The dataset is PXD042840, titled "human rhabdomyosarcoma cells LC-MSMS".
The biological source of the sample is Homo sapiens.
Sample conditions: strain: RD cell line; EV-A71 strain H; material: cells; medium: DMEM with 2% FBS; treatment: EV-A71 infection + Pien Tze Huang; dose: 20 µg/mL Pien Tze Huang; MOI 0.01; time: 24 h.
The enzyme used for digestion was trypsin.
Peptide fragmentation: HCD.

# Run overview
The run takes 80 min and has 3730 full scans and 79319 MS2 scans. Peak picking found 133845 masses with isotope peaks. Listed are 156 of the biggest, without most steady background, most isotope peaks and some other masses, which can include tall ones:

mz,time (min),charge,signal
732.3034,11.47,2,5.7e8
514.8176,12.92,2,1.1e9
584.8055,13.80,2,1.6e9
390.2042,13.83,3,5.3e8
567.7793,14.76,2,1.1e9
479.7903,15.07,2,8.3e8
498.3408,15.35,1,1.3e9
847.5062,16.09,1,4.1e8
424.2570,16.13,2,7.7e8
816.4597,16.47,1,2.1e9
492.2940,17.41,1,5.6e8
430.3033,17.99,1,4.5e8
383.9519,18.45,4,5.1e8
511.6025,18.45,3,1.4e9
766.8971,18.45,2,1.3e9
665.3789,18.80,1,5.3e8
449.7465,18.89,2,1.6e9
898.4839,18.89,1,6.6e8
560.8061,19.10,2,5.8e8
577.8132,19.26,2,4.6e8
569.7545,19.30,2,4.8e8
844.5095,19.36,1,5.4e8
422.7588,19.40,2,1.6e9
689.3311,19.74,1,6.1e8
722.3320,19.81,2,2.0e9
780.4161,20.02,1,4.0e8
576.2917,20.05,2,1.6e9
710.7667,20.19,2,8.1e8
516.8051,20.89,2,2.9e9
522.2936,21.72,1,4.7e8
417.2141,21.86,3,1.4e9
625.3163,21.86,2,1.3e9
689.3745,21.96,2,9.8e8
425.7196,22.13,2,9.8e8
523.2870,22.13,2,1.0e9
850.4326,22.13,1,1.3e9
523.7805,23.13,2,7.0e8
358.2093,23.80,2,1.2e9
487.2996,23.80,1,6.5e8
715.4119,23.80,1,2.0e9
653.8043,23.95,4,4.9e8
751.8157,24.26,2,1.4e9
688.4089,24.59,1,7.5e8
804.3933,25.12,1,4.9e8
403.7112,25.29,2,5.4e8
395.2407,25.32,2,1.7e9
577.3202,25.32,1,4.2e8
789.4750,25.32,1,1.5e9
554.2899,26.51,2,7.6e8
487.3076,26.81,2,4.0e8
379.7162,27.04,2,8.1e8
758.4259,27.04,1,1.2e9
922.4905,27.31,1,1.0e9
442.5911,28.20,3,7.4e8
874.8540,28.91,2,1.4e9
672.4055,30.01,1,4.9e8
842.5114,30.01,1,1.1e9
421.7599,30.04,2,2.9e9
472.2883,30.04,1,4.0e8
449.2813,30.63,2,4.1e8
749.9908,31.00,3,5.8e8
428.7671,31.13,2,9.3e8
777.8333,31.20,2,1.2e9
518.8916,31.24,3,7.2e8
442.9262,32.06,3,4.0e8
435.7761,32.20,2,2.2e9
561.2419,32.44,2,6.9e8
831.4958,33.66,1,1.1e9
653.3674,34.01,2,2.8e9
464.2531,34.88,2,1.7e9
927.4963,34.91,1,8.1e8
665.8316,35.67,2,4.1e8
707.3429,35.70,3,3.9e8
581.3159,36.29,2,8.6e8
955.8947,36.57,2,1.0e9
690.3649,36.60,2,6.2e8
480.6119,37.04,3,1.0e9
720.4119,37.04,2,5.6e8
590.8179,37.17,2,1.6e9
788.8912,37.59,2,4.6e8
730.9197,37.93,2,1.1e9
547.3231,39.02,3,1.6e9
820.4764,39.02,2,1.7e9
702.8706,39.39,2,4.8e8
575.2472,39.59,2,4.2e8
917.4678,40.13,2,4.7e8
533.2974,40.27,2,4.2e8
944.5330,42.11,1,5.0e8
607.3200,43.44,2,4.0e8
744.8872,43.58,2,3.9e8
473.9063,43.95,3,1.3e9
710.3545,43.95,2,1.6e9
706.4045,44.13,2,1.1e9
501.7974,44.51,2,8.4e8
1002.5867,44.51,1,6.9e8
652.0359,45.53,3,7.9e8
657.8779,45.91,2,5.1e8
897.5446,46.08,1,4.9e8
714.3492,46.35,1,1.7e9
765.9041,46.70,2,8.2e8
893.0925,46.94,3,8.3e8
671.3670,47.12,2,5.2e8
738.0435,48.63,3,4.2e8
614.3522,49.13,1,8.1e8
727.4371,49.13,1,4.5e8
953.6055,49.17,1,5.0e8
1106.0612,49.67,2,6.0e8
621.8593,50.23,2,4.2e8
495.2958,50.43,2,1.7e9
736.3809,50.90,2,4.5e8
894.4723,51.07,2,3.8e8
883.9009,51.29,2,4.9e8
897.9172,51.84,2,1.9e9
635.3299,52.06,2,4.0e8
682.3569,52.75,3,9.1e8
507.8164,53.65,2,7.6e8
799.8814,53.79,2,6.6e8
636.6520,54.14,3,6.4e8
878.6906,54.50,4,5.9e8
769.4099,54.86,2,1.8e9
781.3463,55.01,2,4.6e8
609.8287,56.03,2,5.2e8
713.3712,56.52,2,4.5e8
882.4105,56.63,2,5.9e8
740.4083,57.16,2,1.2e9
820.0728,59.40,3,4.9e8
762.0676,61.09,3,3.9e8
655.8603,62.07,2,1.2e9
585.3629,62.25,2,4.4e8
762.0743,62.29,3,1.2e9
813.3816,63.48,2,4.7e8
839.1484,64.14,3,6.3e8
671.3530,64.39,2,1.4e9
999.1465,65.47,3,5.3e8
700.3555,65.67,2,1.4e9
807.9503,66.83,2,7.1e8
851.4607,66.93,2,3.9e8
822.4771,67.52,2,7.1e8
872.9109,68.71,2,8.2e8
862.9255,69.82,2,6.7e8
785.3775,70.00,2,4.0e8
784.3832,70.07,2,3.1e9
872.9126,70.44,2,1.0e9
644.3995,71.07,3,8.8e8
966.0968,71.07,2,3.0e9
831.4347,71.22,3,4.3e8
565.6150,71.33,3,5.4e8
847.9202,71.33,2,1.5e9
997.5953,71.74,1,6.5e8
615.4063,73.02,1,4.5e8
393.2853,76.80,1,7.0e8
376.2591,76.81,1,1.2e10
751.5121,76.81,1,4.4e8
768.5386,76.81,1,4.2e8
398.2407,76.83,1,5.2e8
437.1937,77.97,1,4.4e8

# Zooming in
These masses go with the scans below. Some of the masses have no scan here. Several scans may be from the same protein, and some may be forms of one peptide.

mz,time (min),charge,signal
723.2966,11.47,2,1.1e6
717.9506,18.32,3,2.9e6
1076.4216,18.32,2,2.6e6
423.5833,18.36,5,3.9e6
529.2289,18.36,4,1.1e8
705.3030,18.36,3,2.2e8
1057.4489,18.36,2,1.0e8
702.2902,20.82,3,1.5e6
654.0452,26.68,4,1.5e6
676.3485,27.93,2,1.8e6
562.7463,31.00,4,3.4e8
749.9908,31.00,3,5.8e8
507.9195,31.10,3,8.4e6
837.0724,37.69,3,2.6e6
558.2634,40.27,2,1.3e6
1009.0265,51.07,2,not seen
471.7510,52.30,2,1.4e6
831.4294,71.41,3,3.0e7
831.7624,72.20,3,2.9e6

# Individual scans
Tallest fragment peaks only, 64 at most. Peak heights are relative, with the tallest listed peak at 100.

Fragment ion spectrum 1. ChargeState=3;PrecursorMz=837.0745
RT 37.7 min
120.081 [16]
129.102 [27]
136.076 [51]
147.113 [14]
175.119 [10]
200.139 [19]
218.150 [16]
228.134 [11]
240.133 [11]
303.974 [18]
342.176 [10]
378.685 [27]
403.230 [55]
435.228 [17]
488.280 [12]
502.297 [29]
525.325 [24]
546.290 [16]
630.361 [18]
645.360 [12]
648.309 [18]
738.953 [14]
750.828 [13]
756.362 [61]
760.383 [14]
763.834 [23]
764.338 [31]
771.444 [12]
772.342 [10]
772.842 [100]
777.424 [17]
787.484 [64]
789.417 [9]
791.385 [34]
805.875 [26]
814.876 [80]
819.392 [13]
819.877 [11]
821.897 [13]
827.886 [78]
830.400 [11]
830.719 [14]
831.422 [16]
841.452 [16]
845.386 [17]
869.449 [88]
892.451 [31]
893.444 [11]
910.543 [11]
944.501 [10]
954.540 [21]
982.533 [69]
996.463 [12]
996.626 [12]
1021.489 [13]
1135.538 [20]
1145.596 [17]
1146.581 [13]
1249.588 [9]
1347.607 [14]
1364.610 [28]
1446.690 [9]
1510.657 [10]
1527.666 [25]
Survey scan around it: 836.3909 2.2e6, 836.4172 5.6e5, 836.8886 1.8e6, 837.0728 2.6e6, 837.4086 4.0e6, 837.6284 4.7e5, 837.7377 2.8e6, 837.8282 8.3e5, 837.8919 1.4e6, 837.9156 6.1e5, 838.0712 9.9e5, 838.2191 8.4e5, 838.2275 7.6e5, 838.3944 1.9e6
Ion assignments:
147.113  y1 +K
218.150  y2 +A
403.230  y4 +GQ
502.297  y5 +V
630.361  y6 +Q
777.424  y7 +F
892.451  y8 +D
1021.489  y9 +E
1135.538  y10 +N
1249.588  y11 +N
1364.610  y12 +N[Deamidated]
1527.666  y13 +Y
764.338  y13^2
756.362  b7
378.685  b7^2
869.449  b8 +I
435.228  b8^2
982.533  b9 +I
1145.596  b10 +Y
129.102  y1-H2O
200.139  y2-H2O
1510.657  y13-NH3
841.452  a8
954.540  a9
228.134  internal-QV
120.081  F immonium
136.076  Y immonium
Shortlist:
- TSRPENAIIYN[Deamidated]NNEDFQVGQAK [leaning]
- TSRPENAIIYNN[Deamidated]NEDFQVGQAK [doubtful]
Protein: Transketolase (TKT, P29401)

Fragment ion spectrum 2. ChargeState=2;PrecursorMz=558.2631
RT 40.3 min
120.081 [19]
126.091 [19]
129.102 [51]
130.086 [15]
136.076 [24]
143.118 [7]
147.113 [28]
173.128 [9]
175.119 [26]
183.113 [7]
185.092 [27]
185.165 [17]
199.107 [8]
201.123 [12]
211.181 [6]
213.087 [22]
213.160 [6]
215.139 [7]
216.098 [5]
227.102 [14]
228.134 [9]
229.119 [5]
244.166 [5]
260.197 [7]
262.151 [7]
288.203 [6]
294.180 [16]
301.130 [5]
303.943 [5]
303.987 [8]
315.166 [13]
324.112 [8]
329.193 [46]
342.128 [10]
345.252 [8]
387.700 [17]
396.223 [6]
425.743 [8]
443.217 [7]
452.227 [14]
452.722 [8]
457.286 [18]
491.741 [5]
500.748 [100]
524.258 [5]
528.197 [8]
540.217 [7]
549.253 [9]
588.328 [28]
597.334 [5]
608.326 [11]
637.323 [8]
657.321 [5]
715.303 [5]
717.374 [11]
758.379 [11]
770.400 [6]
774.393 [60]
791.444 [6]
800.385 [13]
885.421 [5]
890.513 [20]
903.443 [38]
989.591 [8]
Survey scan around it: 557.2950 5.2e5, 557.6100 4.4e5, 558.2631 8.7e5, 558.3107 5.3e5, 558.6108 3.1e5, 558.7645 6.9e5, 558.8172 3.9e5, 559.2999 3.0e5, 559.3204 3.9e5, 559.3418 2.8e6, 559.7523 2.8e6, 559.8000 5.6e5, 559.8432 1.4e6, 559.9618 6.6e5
Ion assignments:
175.119  y1 +R
329.193  y3 +PG
457.286  y4 +K
588.328  y5 +M
717.374  y6 +E
774.393  y7 +G
387.700  y7^2
903.443  y8 +E
452.227  y8^2
500.748  y9^2 +P
213.087  b2 +DP
342.128  b3 +E
528.197  b5 +GE
885.421  y8-H2O
443.217  y8-H2O^2
491.741  y9-H2O^2
185.092  a2
549.253  prec-H2O^2
199.107  internal-PE-CO
227.102  internal-PE
Shortlist:
- DPEGEMKPGR [confident]
Protein: Activated RNA polymerase II transcriptional coactivator p15 (SUB1, P53999)

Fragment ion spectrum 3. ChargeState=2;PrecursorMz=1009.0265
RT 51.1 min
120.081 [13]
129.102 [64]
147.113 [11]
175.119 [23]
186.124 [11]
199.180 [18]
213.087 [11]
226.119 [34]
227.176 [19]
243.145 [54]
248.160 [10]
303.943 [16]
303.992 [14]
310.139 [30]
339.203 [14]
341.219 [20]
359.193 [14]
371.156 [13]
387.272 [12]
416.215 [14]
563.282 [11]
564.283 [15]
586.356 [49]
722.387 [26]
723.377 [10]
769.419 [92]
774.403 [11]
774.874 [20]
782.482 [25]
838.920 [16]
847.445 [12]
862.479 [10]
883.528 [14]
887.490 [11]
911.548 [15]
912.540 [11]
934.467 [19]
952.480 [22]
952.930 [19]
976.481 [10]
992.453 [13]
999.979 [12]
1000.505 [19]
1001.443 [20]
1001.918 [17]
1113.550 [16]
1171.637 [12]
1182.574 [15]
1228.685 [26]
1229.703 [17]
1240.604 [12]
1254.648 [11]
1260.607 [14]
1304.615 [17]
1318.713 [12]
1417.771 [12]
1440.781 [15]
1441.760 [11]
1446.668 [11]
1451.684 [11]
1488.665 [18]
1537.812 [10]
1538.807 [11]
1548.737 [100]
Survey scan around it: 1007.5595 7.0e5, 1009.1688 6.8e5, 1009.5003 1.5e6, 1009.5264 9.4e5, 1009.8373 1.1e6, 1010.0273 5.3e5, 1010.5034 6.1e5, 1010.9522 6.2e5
Ion assignments:
175.119  y1 +R
387.272  y3 +VL
722.387  y6 +YGD
934.467  y8 +PD
1182.574  y10 +TF
1451.684  y13 +GPD
1548.737  y14 +P
774.874  y14^2
838.920  y15^2 +K
952.480  y17^2 +IN
227.176  b2 +LI
341.219  b3 +N
199.180  a2
1000.505  prec-NH3^2
371.156  internal-GPDT
120.081  F immonium
Shortlist:
- LINKPGPDTFPDYGDVLR [confident]
Protein: Death domain-associated protein 6 (DAXX, Q9UER7)

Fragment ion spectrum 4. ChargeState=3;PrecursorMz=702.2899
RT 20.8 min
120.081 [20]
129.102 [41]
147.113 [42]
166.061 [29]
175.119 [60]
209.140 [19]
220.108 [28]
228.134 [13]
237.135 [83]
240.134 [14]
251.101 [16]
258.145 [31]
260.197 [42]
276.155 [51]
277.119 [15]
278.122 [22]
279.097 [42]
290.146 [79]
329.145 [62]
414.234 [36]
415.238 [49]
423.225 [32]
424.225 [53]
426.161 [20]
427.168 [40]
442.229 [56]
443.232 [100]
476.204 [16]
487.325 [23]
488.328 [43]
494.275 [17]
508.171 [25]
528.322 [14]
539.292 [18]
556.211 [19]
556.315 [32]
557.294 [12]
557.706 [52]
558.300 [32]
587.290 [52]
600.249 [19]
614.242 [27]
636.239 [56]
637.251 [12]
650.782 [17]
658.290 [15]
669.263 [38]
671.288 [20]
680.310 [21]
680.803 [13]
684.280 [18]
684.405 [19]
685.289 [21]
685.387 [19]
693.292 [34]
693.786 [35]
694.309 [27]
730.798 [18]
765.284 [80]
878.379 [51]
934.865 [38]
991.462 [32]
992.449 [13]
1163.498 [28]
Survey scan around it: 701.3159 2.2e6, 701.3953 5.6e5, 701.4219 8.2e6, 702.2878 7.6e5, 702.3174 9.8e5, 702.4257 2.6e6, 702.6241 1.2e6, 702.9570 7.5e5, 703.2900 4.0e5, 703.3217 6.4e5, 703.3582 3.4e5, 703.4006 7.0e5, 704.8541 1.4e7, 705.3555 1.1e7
Ion assignments:
175.119  y1 +R
290.146  y2 +D
636.239  y5 +C[Carbamidomethyl]AD
765.284  y6 +E
1163.498  y10
650.782  y11^2 +H
730.798  y12^2 +C[Carbamidomethyl]
934.865  y15^2 +KEC[Trioxidation]
669.263  y16^3 +H
237.135  b2 +VH
494.275  b4 +KE
557.706  b9^2
614.242  b10^2 +L
209.140  a2
Shortlist:
- VHKEC[Trioxidation]C[Carbamidomethyl]HGDLLEC[Carbamidomethyl]ADDR [fairly confident]
Protein: Albumin (ALB, P02769, Bos taurus), a common contaminant

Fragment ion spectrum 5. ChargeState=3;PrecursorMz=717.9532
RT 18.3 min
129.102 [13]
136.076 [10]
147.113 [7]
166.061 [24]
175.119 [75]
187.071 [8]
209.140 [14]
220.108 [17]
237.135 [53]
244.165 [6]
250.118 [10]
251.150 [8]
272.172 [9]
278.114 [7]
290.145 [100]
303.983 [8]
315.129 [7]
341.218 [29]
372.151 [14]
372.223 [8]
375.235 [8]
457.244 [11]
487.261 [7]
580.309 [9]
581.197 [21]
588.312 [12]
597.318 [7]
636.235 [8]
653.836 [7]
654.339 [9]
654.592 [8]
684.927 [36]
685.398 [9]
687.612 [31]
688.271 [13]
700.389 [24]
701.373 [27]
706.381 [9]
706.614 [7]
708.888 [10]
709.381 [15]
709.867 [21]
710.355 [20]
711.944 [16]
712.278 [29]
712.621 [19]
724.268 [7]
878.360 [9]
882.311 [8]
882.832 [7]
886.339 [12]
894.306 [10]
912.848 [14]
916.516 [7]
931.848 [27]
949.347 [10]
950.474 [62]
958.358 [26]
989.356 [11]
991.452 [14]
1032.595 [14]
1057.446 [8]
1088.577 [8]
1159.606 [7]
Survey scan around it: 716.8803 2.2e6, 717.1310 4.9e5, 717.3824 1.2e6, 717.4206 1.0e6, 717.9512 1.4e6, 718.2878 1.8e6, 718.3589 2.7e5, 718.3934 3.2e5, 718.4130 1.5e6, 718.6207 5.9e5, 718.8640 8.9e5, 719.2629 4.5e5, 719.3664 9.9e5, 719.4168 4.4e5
Relative to scan 4, this peptide measures about 46.99 Da heavier. Shared peaks include that scan's b2, y1, y2 and y5. Shifted by that mass, divided by the ion's charge: scan 4's b9^2 to 581.197, y15^2 to 958.358, y16^3 to 684.927.
Ion assignments:
175.119  y1 +R
290.145  y2 +D
636.235  y5 +C[Carbamidomethyl]AD
878.360  y7 +LE
991.452  y8 +L
894.306  y14^2
958.358  y15^2 +K
684.927  y16^3 +H
237.135  b2 +VH
581.197  b9^2
931.848  b15^2
949.347  y15-H2O^2
209.140  a2
711.944  prec-H2O^3
712.278  prec-NH3^3
Shortlist:
- VHKEC[Carbamidomethyl]C[Carbamidomethyl]HGDLLEC[Carbamidomethyl]ADDR with a calcium ion in place of two protons (+37.947 Da); the site is not settled [fairly confident]
Protein: Albumin (ALB, P02769, Bos taurus), a common contaminant

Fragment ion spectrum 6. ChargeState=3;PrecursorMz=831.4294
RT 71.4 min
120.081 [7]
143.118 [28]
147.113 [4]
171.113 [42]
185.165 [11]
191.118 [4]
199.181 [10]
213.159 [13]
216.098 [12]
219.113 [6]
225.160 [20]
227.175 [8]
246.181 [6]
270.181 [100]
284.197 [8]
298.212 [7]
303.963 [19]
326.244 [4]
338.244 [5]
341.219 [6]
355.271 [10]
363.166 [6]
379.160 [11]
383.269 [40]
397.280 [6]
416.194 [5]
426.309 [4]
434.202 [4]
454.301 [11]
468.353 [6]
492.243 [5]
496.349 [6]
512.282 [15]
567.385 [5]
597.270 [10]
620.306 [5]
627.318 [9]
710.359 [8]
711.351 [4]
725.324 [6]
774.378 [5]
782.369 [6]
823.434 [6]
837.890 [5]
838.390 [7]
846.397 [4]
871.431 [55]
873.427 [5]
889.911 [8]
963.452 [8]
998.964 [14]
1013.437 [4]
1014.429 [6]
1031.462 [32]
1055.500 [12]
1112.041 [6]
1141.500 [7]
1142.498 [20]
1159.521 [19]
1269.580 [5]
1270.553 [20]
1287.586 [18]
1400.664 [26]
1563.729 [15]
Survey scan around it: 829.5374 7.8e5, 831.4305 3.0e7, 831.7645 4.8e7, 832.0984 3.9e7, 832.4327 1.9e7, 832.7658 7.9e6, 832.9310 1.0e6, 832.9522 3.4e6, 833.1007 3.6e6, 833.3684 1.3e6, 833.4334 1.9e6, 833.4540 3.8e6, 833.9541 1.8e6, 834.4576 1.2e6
Ion assignments:
147.113  y1 +K
246.181  y2 +V
512.282  y4 +EH
774.378  y6 +FD
871.431  y7 +P
1031.462  y8 +C[Carbamidomethyl]
1159.521  y9 +Q
1287.586  y10 +Q
1400.664  y11 +L
1563.729  y12 +Y
782.369  y12^2
846.397  y13^2 +Q
889.911  y14^2 +S
963.452  y15^2 +F
998.964  y16^2 +A
1055.500  y17^2 +I
1112.041  y18^2 +L
171.113  b2 +GL
270.181  b3 +V
383.269  b4 +L
496.349  b5 +I
567.385  b6 +A
1014.429  y8-NH3
1141.500  y9-H2O
1142.498  y9-NH3
1269.580  y10-H2O
1270.553  y10-NH3
837.890  y13-NH3^2
143.118  a2
355.271  a4
468.353  a5
185.165  internal-LV-CO
191.118  internal-AF-CO
199.181  internal-LI-CO
213.159  internal-LV
216.098  internal-SQ
219.113  internal-AF
227.175  internal-LI
298.212  internal-LIA
326.244  internal-LVL
363.166  internal-FSQ
379.160  internal-SQY
397.280  internal-VLIA
434.202  internal-AFSQ
492.243  internal-SQYL
725.324  internal-PFDEHV
120.081  F immonium
838.390  y13-NH3^2 13C
Shortlist:
- GLVLIAFSQYLQQC[Carbamidomethyl]PFDEHVK [confident]
Protein: Albumin (ALB, P02769, Bos taurus), a common contaminant

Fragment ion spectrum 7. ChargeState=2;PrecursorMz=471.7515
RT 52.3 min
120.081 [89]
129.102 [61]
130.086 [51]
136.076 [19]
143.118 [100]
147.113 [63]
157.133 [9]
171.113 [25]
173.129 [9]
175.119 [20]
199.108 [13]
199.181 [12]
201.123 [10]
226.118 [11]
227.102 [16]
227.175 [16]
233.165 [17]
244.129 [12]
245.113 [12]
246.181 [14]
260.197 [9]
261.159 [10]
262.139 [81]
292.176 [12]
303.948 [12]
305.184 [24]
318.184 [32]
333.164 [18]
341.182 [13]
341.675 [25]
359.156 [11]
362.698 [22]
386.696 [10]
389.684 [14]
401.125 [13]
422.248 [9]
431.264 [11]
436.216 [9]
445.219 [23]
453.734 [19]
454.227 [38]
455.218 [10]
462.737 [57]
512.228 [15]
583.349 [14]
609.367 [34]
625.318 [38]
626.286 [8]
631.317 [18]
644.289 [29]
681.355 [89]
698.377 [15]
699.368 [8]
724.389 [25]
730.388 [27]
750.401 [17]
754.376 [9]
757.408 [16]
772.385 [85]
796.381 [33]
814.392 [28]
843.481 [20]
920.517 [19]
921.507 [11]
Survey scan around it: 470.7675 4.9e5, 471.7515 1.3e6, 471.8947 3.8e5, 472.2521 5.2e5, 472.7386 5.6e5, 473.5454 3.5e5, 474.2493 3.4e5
Ion assignments:
147.113  y1 +K
262.139  y2 +D
512.228  y4 +ID[Cation:Na]
625.318  y5 +I
772.385  y6 +F
386.696  y6^2
171.113  b2 +GL
318.184  b3 +F
431.264  b4 +I
681.355  b6 +ID[Cation:Na]
796.381  b7 +D
129.102  y1-H2O
130.086  y1-NH3
244.129  y2-H2O
245.113  y2-NH3
754.376  y6-H2O
143.118  a2
462.737  prec-H2O^2
199.181  internal-II-CO
227.175  internal-II
233.165  internal-LF-CO
261.159  internal-LF
120.081  F immonium
Shortlist:
- GLFIIDDK with a sodium ion in place of a proton (+21.982 Da); the site is not settled [fairly confident]
Protein: Peroxiredoxin-1 (PRDX1, Q06830) (or a close relative)

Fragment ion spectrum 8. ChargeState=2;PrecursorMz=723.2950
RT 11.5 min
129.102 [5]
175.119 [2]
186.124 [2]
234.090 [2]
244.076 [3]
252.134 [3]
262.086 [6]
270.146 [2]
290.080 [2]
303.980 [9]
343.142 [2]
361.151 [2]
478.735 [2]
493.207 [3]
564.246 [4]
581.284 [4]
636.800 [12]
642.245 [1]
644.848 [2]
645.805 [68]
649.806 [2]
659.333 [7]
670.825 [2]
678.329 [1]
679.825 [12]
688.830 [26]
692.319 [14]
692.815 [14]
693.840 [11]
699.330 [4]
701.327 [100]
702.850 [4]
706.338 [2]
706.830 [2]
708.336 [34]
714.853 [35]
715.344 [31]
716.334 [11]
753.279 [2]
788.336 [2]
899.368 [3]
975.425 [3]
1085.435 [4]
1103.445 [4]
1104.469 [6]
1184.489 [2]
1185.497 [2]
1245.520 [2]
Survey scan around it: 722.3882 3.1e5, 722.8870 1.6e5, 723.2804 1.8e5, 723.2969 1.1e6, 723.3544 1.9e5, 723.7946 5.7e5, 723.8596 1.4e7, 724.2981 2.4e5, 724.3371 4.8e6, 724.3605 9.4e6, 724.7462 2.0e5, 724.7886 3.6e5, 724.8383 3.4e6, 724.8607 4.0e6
Ion assignments:
493.207  y4
564.246  y5 +A
788.336  y7 +SH
899.368  y8 +E[Dehydrated]
1085.435  y10 +AD
1184.489  y11 +V
262.086  b2 +TC[Carbamidomethyl]
361.151  b3 +V
129.102  y1-H2O
244.076  b2-H2O
343.142  b3-H2O
234.090  a2
1185.497  y11 13C
Shortlist:
- TC[Carbamidomethyl]VADE[Dehydrated]SHAGC[Carbamidomethyl]EK [doubtful]
- TC[Carbamidomethyl]VAD[Dehydrated]ESHAGC[Carbamidomethyl]EK [doubtful]
Protein: Albumin (ALB, P02769, Bos taurus), a common contaminant, if the peptide is right

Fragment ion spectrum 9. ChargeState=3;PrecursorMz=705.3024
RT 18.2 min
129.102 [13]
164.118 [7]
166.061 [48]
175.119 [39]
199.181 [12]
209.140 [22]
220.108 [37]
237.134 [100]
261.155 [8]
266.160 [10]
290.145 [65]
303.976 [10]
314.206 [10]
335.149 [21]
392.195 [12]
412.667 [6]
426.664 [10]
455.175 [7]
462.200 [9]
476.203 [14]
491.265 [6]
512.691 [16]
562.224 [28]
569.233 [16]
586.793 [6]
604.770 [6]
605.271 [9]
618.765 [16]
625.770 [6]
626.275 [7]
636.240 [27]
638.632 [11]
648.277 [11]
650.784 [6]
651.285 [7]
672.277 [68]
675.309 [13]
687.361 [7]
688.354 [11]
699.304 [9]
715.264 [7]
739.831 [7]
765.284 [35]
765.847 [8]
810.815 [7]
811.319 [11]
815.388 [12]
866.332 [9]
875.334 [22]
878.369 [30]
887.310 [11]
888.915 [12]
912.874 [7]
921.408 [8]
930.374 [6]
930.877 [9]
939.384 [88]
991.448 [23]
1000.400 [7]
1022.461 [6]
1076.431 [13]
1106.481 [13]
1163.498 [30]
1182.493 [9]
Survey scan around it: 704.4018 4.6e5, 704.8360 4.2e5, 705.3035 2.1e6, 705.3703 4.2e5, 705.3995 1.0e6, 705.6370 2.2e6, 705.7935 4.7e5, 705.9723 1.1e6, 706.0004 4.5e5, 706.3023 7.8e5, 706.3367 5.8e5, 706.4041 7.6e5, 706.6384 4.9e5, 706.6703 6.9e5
Relative to scan 4, the neutral mass is about 9.04 Da heavier. The peaks in common include scan 4's b2, y1, y2, y5, y6, y10 and y11^2. Moved by the same mass, divided by the ion's charge: that scan's b9^2 to 562.224, b10^2 to 618.765, y15^2 to 939.384, y16^3 to 672.277.
Ion assignments:
175.119  y1 +R
290.145  y2 +D
636.240  y5 +C[Carbamidomethyl]AD
765.284  y6 +E
878.369  y7 +L
991.448  y8 +L
1106.481  y9 +D
1163.498  y10 +G
650.784  y11^2 +H
810.815  y13^2 +C[Carbamidomethyl]C[Carbamidomethyl]
875.334  y14^2 +E
939.384  y15^2 +K
672.277  y16^3 +H
237.134  b2 +VH
562.224  b9^2
618.765  b10^2 +L
675.309  b11^2 +L
739.831  b12^2 +E
912.874  b15^2 +C[Carbamidomethyl]AD
866.332  y14-H2O^2
930.374  y15-H2O^2
930.877  y15-NH3^2
209.140  a2
699.304  prec-H2O^3
266.160  internal-HK
651.285  y11^2 13C
811.319  y13^2 13C
Shortlist:
- VHKEC[Carbamidomethyl]C[Carbamidomethyl]HGDLLEC[Carbamidomethyl]ADDR [confident]
Protein: Albumin (ALB, P02769, Bos taurus), a common contaminant

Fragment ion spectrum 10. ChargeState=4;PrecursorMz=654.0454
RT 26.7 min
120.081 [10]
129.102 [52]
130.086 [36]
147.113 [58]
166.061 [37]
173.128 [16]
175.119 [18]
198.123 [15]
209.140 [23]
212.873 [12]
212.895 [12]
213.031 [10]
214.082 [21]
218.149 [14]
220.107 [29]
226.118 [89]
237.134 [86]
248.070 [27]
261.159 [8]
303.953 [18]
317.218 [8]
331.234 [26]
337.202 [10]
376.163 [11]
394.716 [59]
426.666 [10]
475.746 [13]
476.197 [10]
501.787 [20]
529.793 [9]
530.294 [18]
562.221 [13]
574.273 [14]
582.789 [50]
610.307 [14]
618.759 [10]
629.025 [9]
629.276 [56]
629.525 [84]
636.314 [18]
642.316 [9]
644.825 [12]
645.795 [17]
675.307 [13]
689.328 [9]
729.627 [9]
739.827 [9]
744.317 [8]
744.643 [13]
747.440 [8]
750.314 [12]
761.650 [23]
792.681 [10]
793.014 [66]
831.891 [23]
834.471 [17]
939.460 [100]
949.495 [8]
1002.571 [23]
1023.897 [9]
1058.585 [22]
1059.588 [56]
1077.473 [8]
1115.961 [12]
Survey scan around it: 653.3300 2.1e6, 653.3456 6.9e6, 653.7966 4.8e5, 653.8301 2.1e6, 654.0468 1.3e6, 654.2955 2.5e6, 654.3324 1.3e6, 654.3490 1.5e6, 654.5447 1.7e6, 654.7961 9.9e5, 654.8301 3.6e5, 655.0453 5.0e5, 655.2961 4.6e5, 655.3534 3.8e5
Ion assignments: none
Shortlist: unassigned

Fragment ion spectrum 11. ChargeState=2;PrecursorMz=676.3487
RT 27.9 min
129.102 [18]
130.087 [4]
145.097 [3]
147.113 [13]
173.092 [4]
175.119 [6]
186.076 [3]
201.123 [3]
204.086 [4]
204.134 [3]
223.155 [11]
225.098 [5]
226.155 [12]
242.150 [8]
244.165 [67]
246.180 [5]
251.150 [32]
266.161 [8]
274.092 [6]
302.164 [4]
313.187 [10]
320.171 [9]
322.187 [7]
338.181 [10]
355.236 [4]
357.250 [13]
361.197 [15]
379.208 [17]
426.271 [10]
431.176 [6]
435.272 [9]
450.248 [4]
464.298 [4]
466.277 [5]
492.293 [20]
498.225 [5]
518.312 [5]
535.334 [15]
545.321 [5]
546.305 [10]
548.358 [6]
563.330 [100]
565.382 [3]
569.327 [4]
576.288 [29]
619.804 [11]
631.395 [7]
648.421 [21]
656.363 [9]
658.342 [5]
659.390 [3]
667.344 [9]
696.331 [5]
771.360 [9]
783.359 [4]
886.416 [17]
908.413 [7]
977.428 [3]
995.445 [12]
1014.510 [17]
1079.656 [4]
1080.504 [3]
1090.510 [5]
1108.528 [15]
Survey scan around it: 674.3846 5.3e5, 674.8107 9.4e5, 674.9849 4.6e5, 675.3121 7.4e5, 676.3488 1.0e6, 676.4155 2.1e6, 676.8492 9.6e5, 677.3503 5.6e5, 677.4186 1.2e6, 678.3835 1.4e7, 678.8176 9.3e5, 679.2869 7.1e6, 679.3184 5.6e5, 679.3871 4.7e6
Ion assignments:
147.113  y1 +K
244.165  y2 +P
357.250  y3 +L
569.327  y5 +PD
656.363  y6 +S
886.416  y8 +DD
1014.510  y9 +K
576.288  y10^2 +H
619.804  y11^2 +S
201.123  b2 +LS
338.181  b3 +H
466.277  b4 +K
696.331  b6 +DD
783.359  b7 +S
995.445  b9 +PD
498.225  b9^2
1108.528  b10 +L
129.102  y1-H2O
130.087  y1-NH3
226.155  y2-H2O
320.171  b3-H2O
977.428  b9-H2O
1090.510  b10-H2O
667.344  prec-H2O^2
Shortlist:
- LSHKDDSPDLPK [confident]
Protein: Albumin (ALB, P02769, Bos taurus), a common contaminant

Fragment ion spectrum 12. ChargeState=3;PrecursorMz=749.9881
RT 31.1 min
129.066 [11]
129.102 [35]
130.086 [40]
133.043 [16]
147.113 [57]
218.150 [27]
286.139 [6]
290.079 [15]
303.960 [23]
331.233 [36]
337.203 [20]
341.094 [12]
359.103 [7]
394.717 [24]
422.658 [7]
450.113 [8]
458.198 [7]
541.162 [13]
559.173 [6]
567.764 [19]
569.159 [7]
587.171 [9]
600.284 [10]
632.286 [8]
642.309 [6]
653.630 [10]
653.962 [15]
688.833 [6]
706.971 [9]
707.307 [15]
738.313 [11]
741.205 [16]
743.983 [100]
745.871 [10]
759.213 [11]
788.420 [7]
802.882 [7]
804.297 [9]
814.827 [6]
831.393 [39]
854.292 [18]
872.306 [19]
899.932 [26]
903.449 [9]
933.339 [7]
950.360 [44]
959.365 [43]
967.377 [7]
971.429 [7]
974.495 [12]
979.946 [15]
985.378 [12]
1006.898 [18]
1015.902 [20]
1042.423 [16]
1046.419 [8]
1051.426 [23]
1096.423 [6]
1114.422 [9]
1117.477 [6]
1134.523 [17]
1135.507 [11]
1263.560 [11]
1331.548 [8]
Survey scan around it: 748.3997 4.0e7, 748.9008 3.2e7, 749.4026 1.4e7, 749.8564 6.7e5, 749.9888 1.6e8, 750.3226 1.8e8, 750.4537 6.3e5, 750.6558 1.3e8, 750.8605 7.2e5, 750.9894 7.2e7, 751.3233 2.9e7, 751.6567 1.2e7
Ion assignments:
147.113  y1 +K
218.150  y2 +A
331.233  y3 +L
337.203  y6^2 +RAD
788.420  y7 +D
394.717  y7^2
903.449  y8 +D
974.495  y9 +A
1134.523  y10 +C[Carbamidomethyl]
567.764  y10^2
1263.560  y11 +E
632.286  y11^2
688.833  y12^2 +L
802.882  y14^2 +DL
831.393  y15^2 +G
899.932  y16^2 +H
600.284  y16^3
979.946  y17^2 +C[Carbamidomethyl]
653.630  y17^3
706.971  y18^3 +C[Carbamidomethyl]
290.079  b2 +EC[Carbamidomethyl]
450.113  b3 +C[Carbamidomethyl]
587.171  b4 +H
759.213  b6 +GD
872.306  b7 +L
985.378  b8 +L
1114.422  b9 +E
959.365  b16^2
1015.902  b17^2 +L
1051.426  b18^2 +A
129.102  y1-H2O
130.086  y1-NH3
1117.477  y10-NH3
971.429  y17-NH3^2
569.159  b4-H2O
741.205  b6-H2O
854.292  b7-H2O
967.377  b8-H2O
1096.423  b9-H2O
950.360  b16-H2O^2
1006.898  b17-H2O^2
1042.423  b18-H2O^2
559.173  a4
743.983  prec-H2O^3
286.139  internal-GDL
458.198  internal-ADDR
133.043  C(cam) immonium
653.962  y17^3 13C
707.307  y18^3 13C
Shortlist:
- EC[Carbamidomethyl]C[Carbamidomethyl]HGDLLEC[Carbamidomethyl]ADDRADLAK [confident]
Protein: Albumin (ALB, P02769, Bos taurus), a common contaminant

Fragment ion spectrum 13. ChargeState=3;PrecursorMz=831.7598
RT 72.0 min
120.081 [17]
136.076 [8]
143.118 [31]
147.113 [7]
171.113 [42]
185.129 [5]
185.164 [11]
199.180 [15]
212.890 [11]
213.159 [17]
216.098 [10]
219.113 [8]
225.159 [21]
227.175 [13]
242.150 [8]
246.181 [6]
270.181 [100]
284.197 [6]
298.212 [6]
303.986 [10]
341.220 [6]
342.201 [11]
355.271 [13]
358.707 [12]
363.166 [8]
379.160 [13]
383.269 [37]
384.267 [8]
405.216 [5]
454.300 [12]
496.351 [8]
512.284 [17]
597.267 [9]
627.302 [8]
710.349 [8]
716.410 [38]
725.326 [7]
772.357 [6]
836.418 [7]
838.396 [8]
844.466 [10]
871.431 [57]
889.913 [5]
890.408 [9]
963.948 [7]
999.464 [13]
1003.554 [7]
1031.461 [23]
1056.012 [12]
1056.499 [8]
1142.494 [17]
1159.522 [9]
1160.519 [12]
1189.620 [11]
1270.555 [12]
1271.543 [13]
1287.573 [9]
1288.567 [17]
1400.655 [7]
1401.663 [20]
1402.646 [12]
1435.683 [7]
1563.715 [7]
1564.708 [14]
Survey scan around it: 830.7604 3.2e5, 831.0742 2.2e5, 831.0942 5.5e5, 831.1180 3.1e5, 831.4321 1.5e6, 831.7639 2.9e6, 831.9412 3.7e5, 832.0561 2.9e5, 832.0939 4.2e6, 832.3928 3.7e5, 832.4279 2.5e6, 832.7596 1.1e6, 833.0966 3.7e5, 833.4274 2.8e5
Against scan 6, this peptide measures about 0.99 Da heavier. The peaks in common include scan 6's b4, b5, y1, y2, y4, y7, y8 and y9. Moved by the same mass, divided by the ion's charge: that scan's y10 to 1288.567, y11 to 1401.663, y12 to 1564.708, y14^2 to 890.408, y15^2 to 963.948.
Ion assignments:
147.113  y1 +K
246.181  y2 +V
512.284  y4 +EH
627.302  y5 +D
871.431  y7 +PF
1031.461  y8 +C[Carbamidomethyl]
1159.522  y9 +Q
1288.567  y10 +Q[Deamidated]
1401.663  y11 +L
1564.708  y12 +Y
890.408  y14^2 +SQ
963.948  y15^2 +F
999.464  y16^2 +A
1056.012  y17^2 +I
171.113  b2 +GL
270.181  b3 +V
383.269  b4 +L
496.351  b5 +I
1142.494  y9-NH3
1270.555  y10-H2O
1271.543  y10-NH3
143.118  a2
355.271  a4
185.129  internal-IA
185.164  internal-LV-CO
199.180  internal-LI-CO
213.159  internal-LV
216.098  internal-SQ
219.113  internal-AF
227.175  internal-LI
298.212  internal-LIA
363.166  internal-FSQ
379.160  internal-SQY
405.216  internal-QYL
725.326  internal-PFDEHV
120.081  F immonium
136.076  Y immonium
1160.519  y9 13C
Shortlist:
- GLVLIAFSQYLQ[Deamidated]QC[Carbamidomethyl]PFDEHVK [tentative]
- GLVLIAFSQYLQQ[Deamidated]C[Carbamidomethyl]PFDEHVK [tentative]
Protein: Albumin (ALB, P02769, Bos taurus), a common contaminant

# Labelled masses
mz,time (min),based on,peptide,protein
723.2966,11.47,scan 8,TC[Carbamidomethyl]VADE[Dehydrated]SHAGC[Carbamidomethyl]EK (only a guess),"ALB of Bos taurus, a contaminant, if the peptide is right"
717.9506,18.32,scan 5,VHKEC[Carbamidomethyl]C[Carbamidomethyl]HGDLLEC[Carbamidomethyl]ADDR + a calcium ion in place of two protons (+37.947 Da) (site open),"ALB of Bos taurus, a contaminant"
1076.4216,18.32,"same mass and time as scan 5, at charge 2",VHKEC[Carbamidomethyl]C[Carbamidomethyl]HGDLLEC[Carbamidomethyl]ADDR with a calcium ion in place of two protons (+37.947 Da); the site is not settled,"ALB of Bos taurus, a contaminant"
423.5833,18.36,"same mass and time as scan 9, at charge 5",VHKEC[Carbamidomethyl]C[Carbamidomethyl]HGDLLEC[Carbamidomethyl]ADDR,"ALB of Bos taurus, a contaminant"
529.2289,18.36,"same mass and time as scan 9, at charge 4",VHKEC[Carbamidomethyl]C[Carbamidomethyl]HGDLLEC[Carbamidomethyl]ADDR,"ALB of Bos taurus, a contaminant"
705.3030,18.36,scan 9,VHKEC[Carbamidomethyl]C[Carbamidomethyl]HGDLLEC[Carbamidomethyl]ADDR,"ALB of Bos taurus, a contaminant"
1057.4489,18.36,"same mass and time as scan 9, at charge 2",VHKEC[Carbamidomethyl]C[Carbamidomethyl]HGDLLEC[Carbamidomethyl]ADDR,"ALB of Bos taurus, a contaminant"
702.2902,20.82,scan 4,VHKEC[Trioxidation]C[Carbamidomethyl]HGDLLEC[Carbamidomethyl]ADDR,"ALB of Bos taurus, a contaminant"
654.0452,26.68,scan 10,unassigned,-
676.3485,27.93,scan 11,LSHKDDSPDLPK,"ALB of Bos taurus, a contaminant"
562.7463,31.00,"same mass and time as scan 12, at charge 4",EC[Carbamidomethyl]C[Carbamidomethyl]HGDLLEC[Carbamidomethyl]ADDRADLAK,"ALB of Bos taurus, a contaminant"
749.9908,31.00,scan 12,EC[Carbamidomethyl]C[Carbamidomethyl]HGDLLEC[Carbamidomethyl]ADDRADLAK,"ALB of Bos taurus, a contaminant"
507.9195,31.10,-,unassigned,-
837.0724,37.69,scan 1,TSRPENAIIYN[Deamidated]NNEDFQVGQAK (site uncertain),TKT
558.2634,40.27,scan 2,DPEGEMKPGR,SUB1
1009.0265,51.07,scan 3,LINKPGPDTFPDYGDVLR,DAXX
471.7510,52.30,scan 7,"GLFIIDDK and a sodium ion in place of a proton (+21.982 Da), position not fixed by the fragments",PRDX1 (or a close relative)
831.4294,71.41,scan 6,GLVLIAFSQYLQQC[Carbamidomethyl]PFDEHVK,"ALB of Bos taurus, a contaminant"
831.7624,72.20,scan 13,GLVLIAFSQYLQ[Deamidated]QC[Carbamidomethyl]PFDEHVK (site uncertain),"ALB of Bos taurus, a contaminant"

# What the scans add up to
- Scans 4, 5, 6, 9, 11, 12 and 13: 4 peptides of Albumin (ALB, P02769, Bos taurus), a common contaminant. These scans cover residues 45-65, 127-138 and 264-285 of its 607 residues. Scan 8 may belong here too.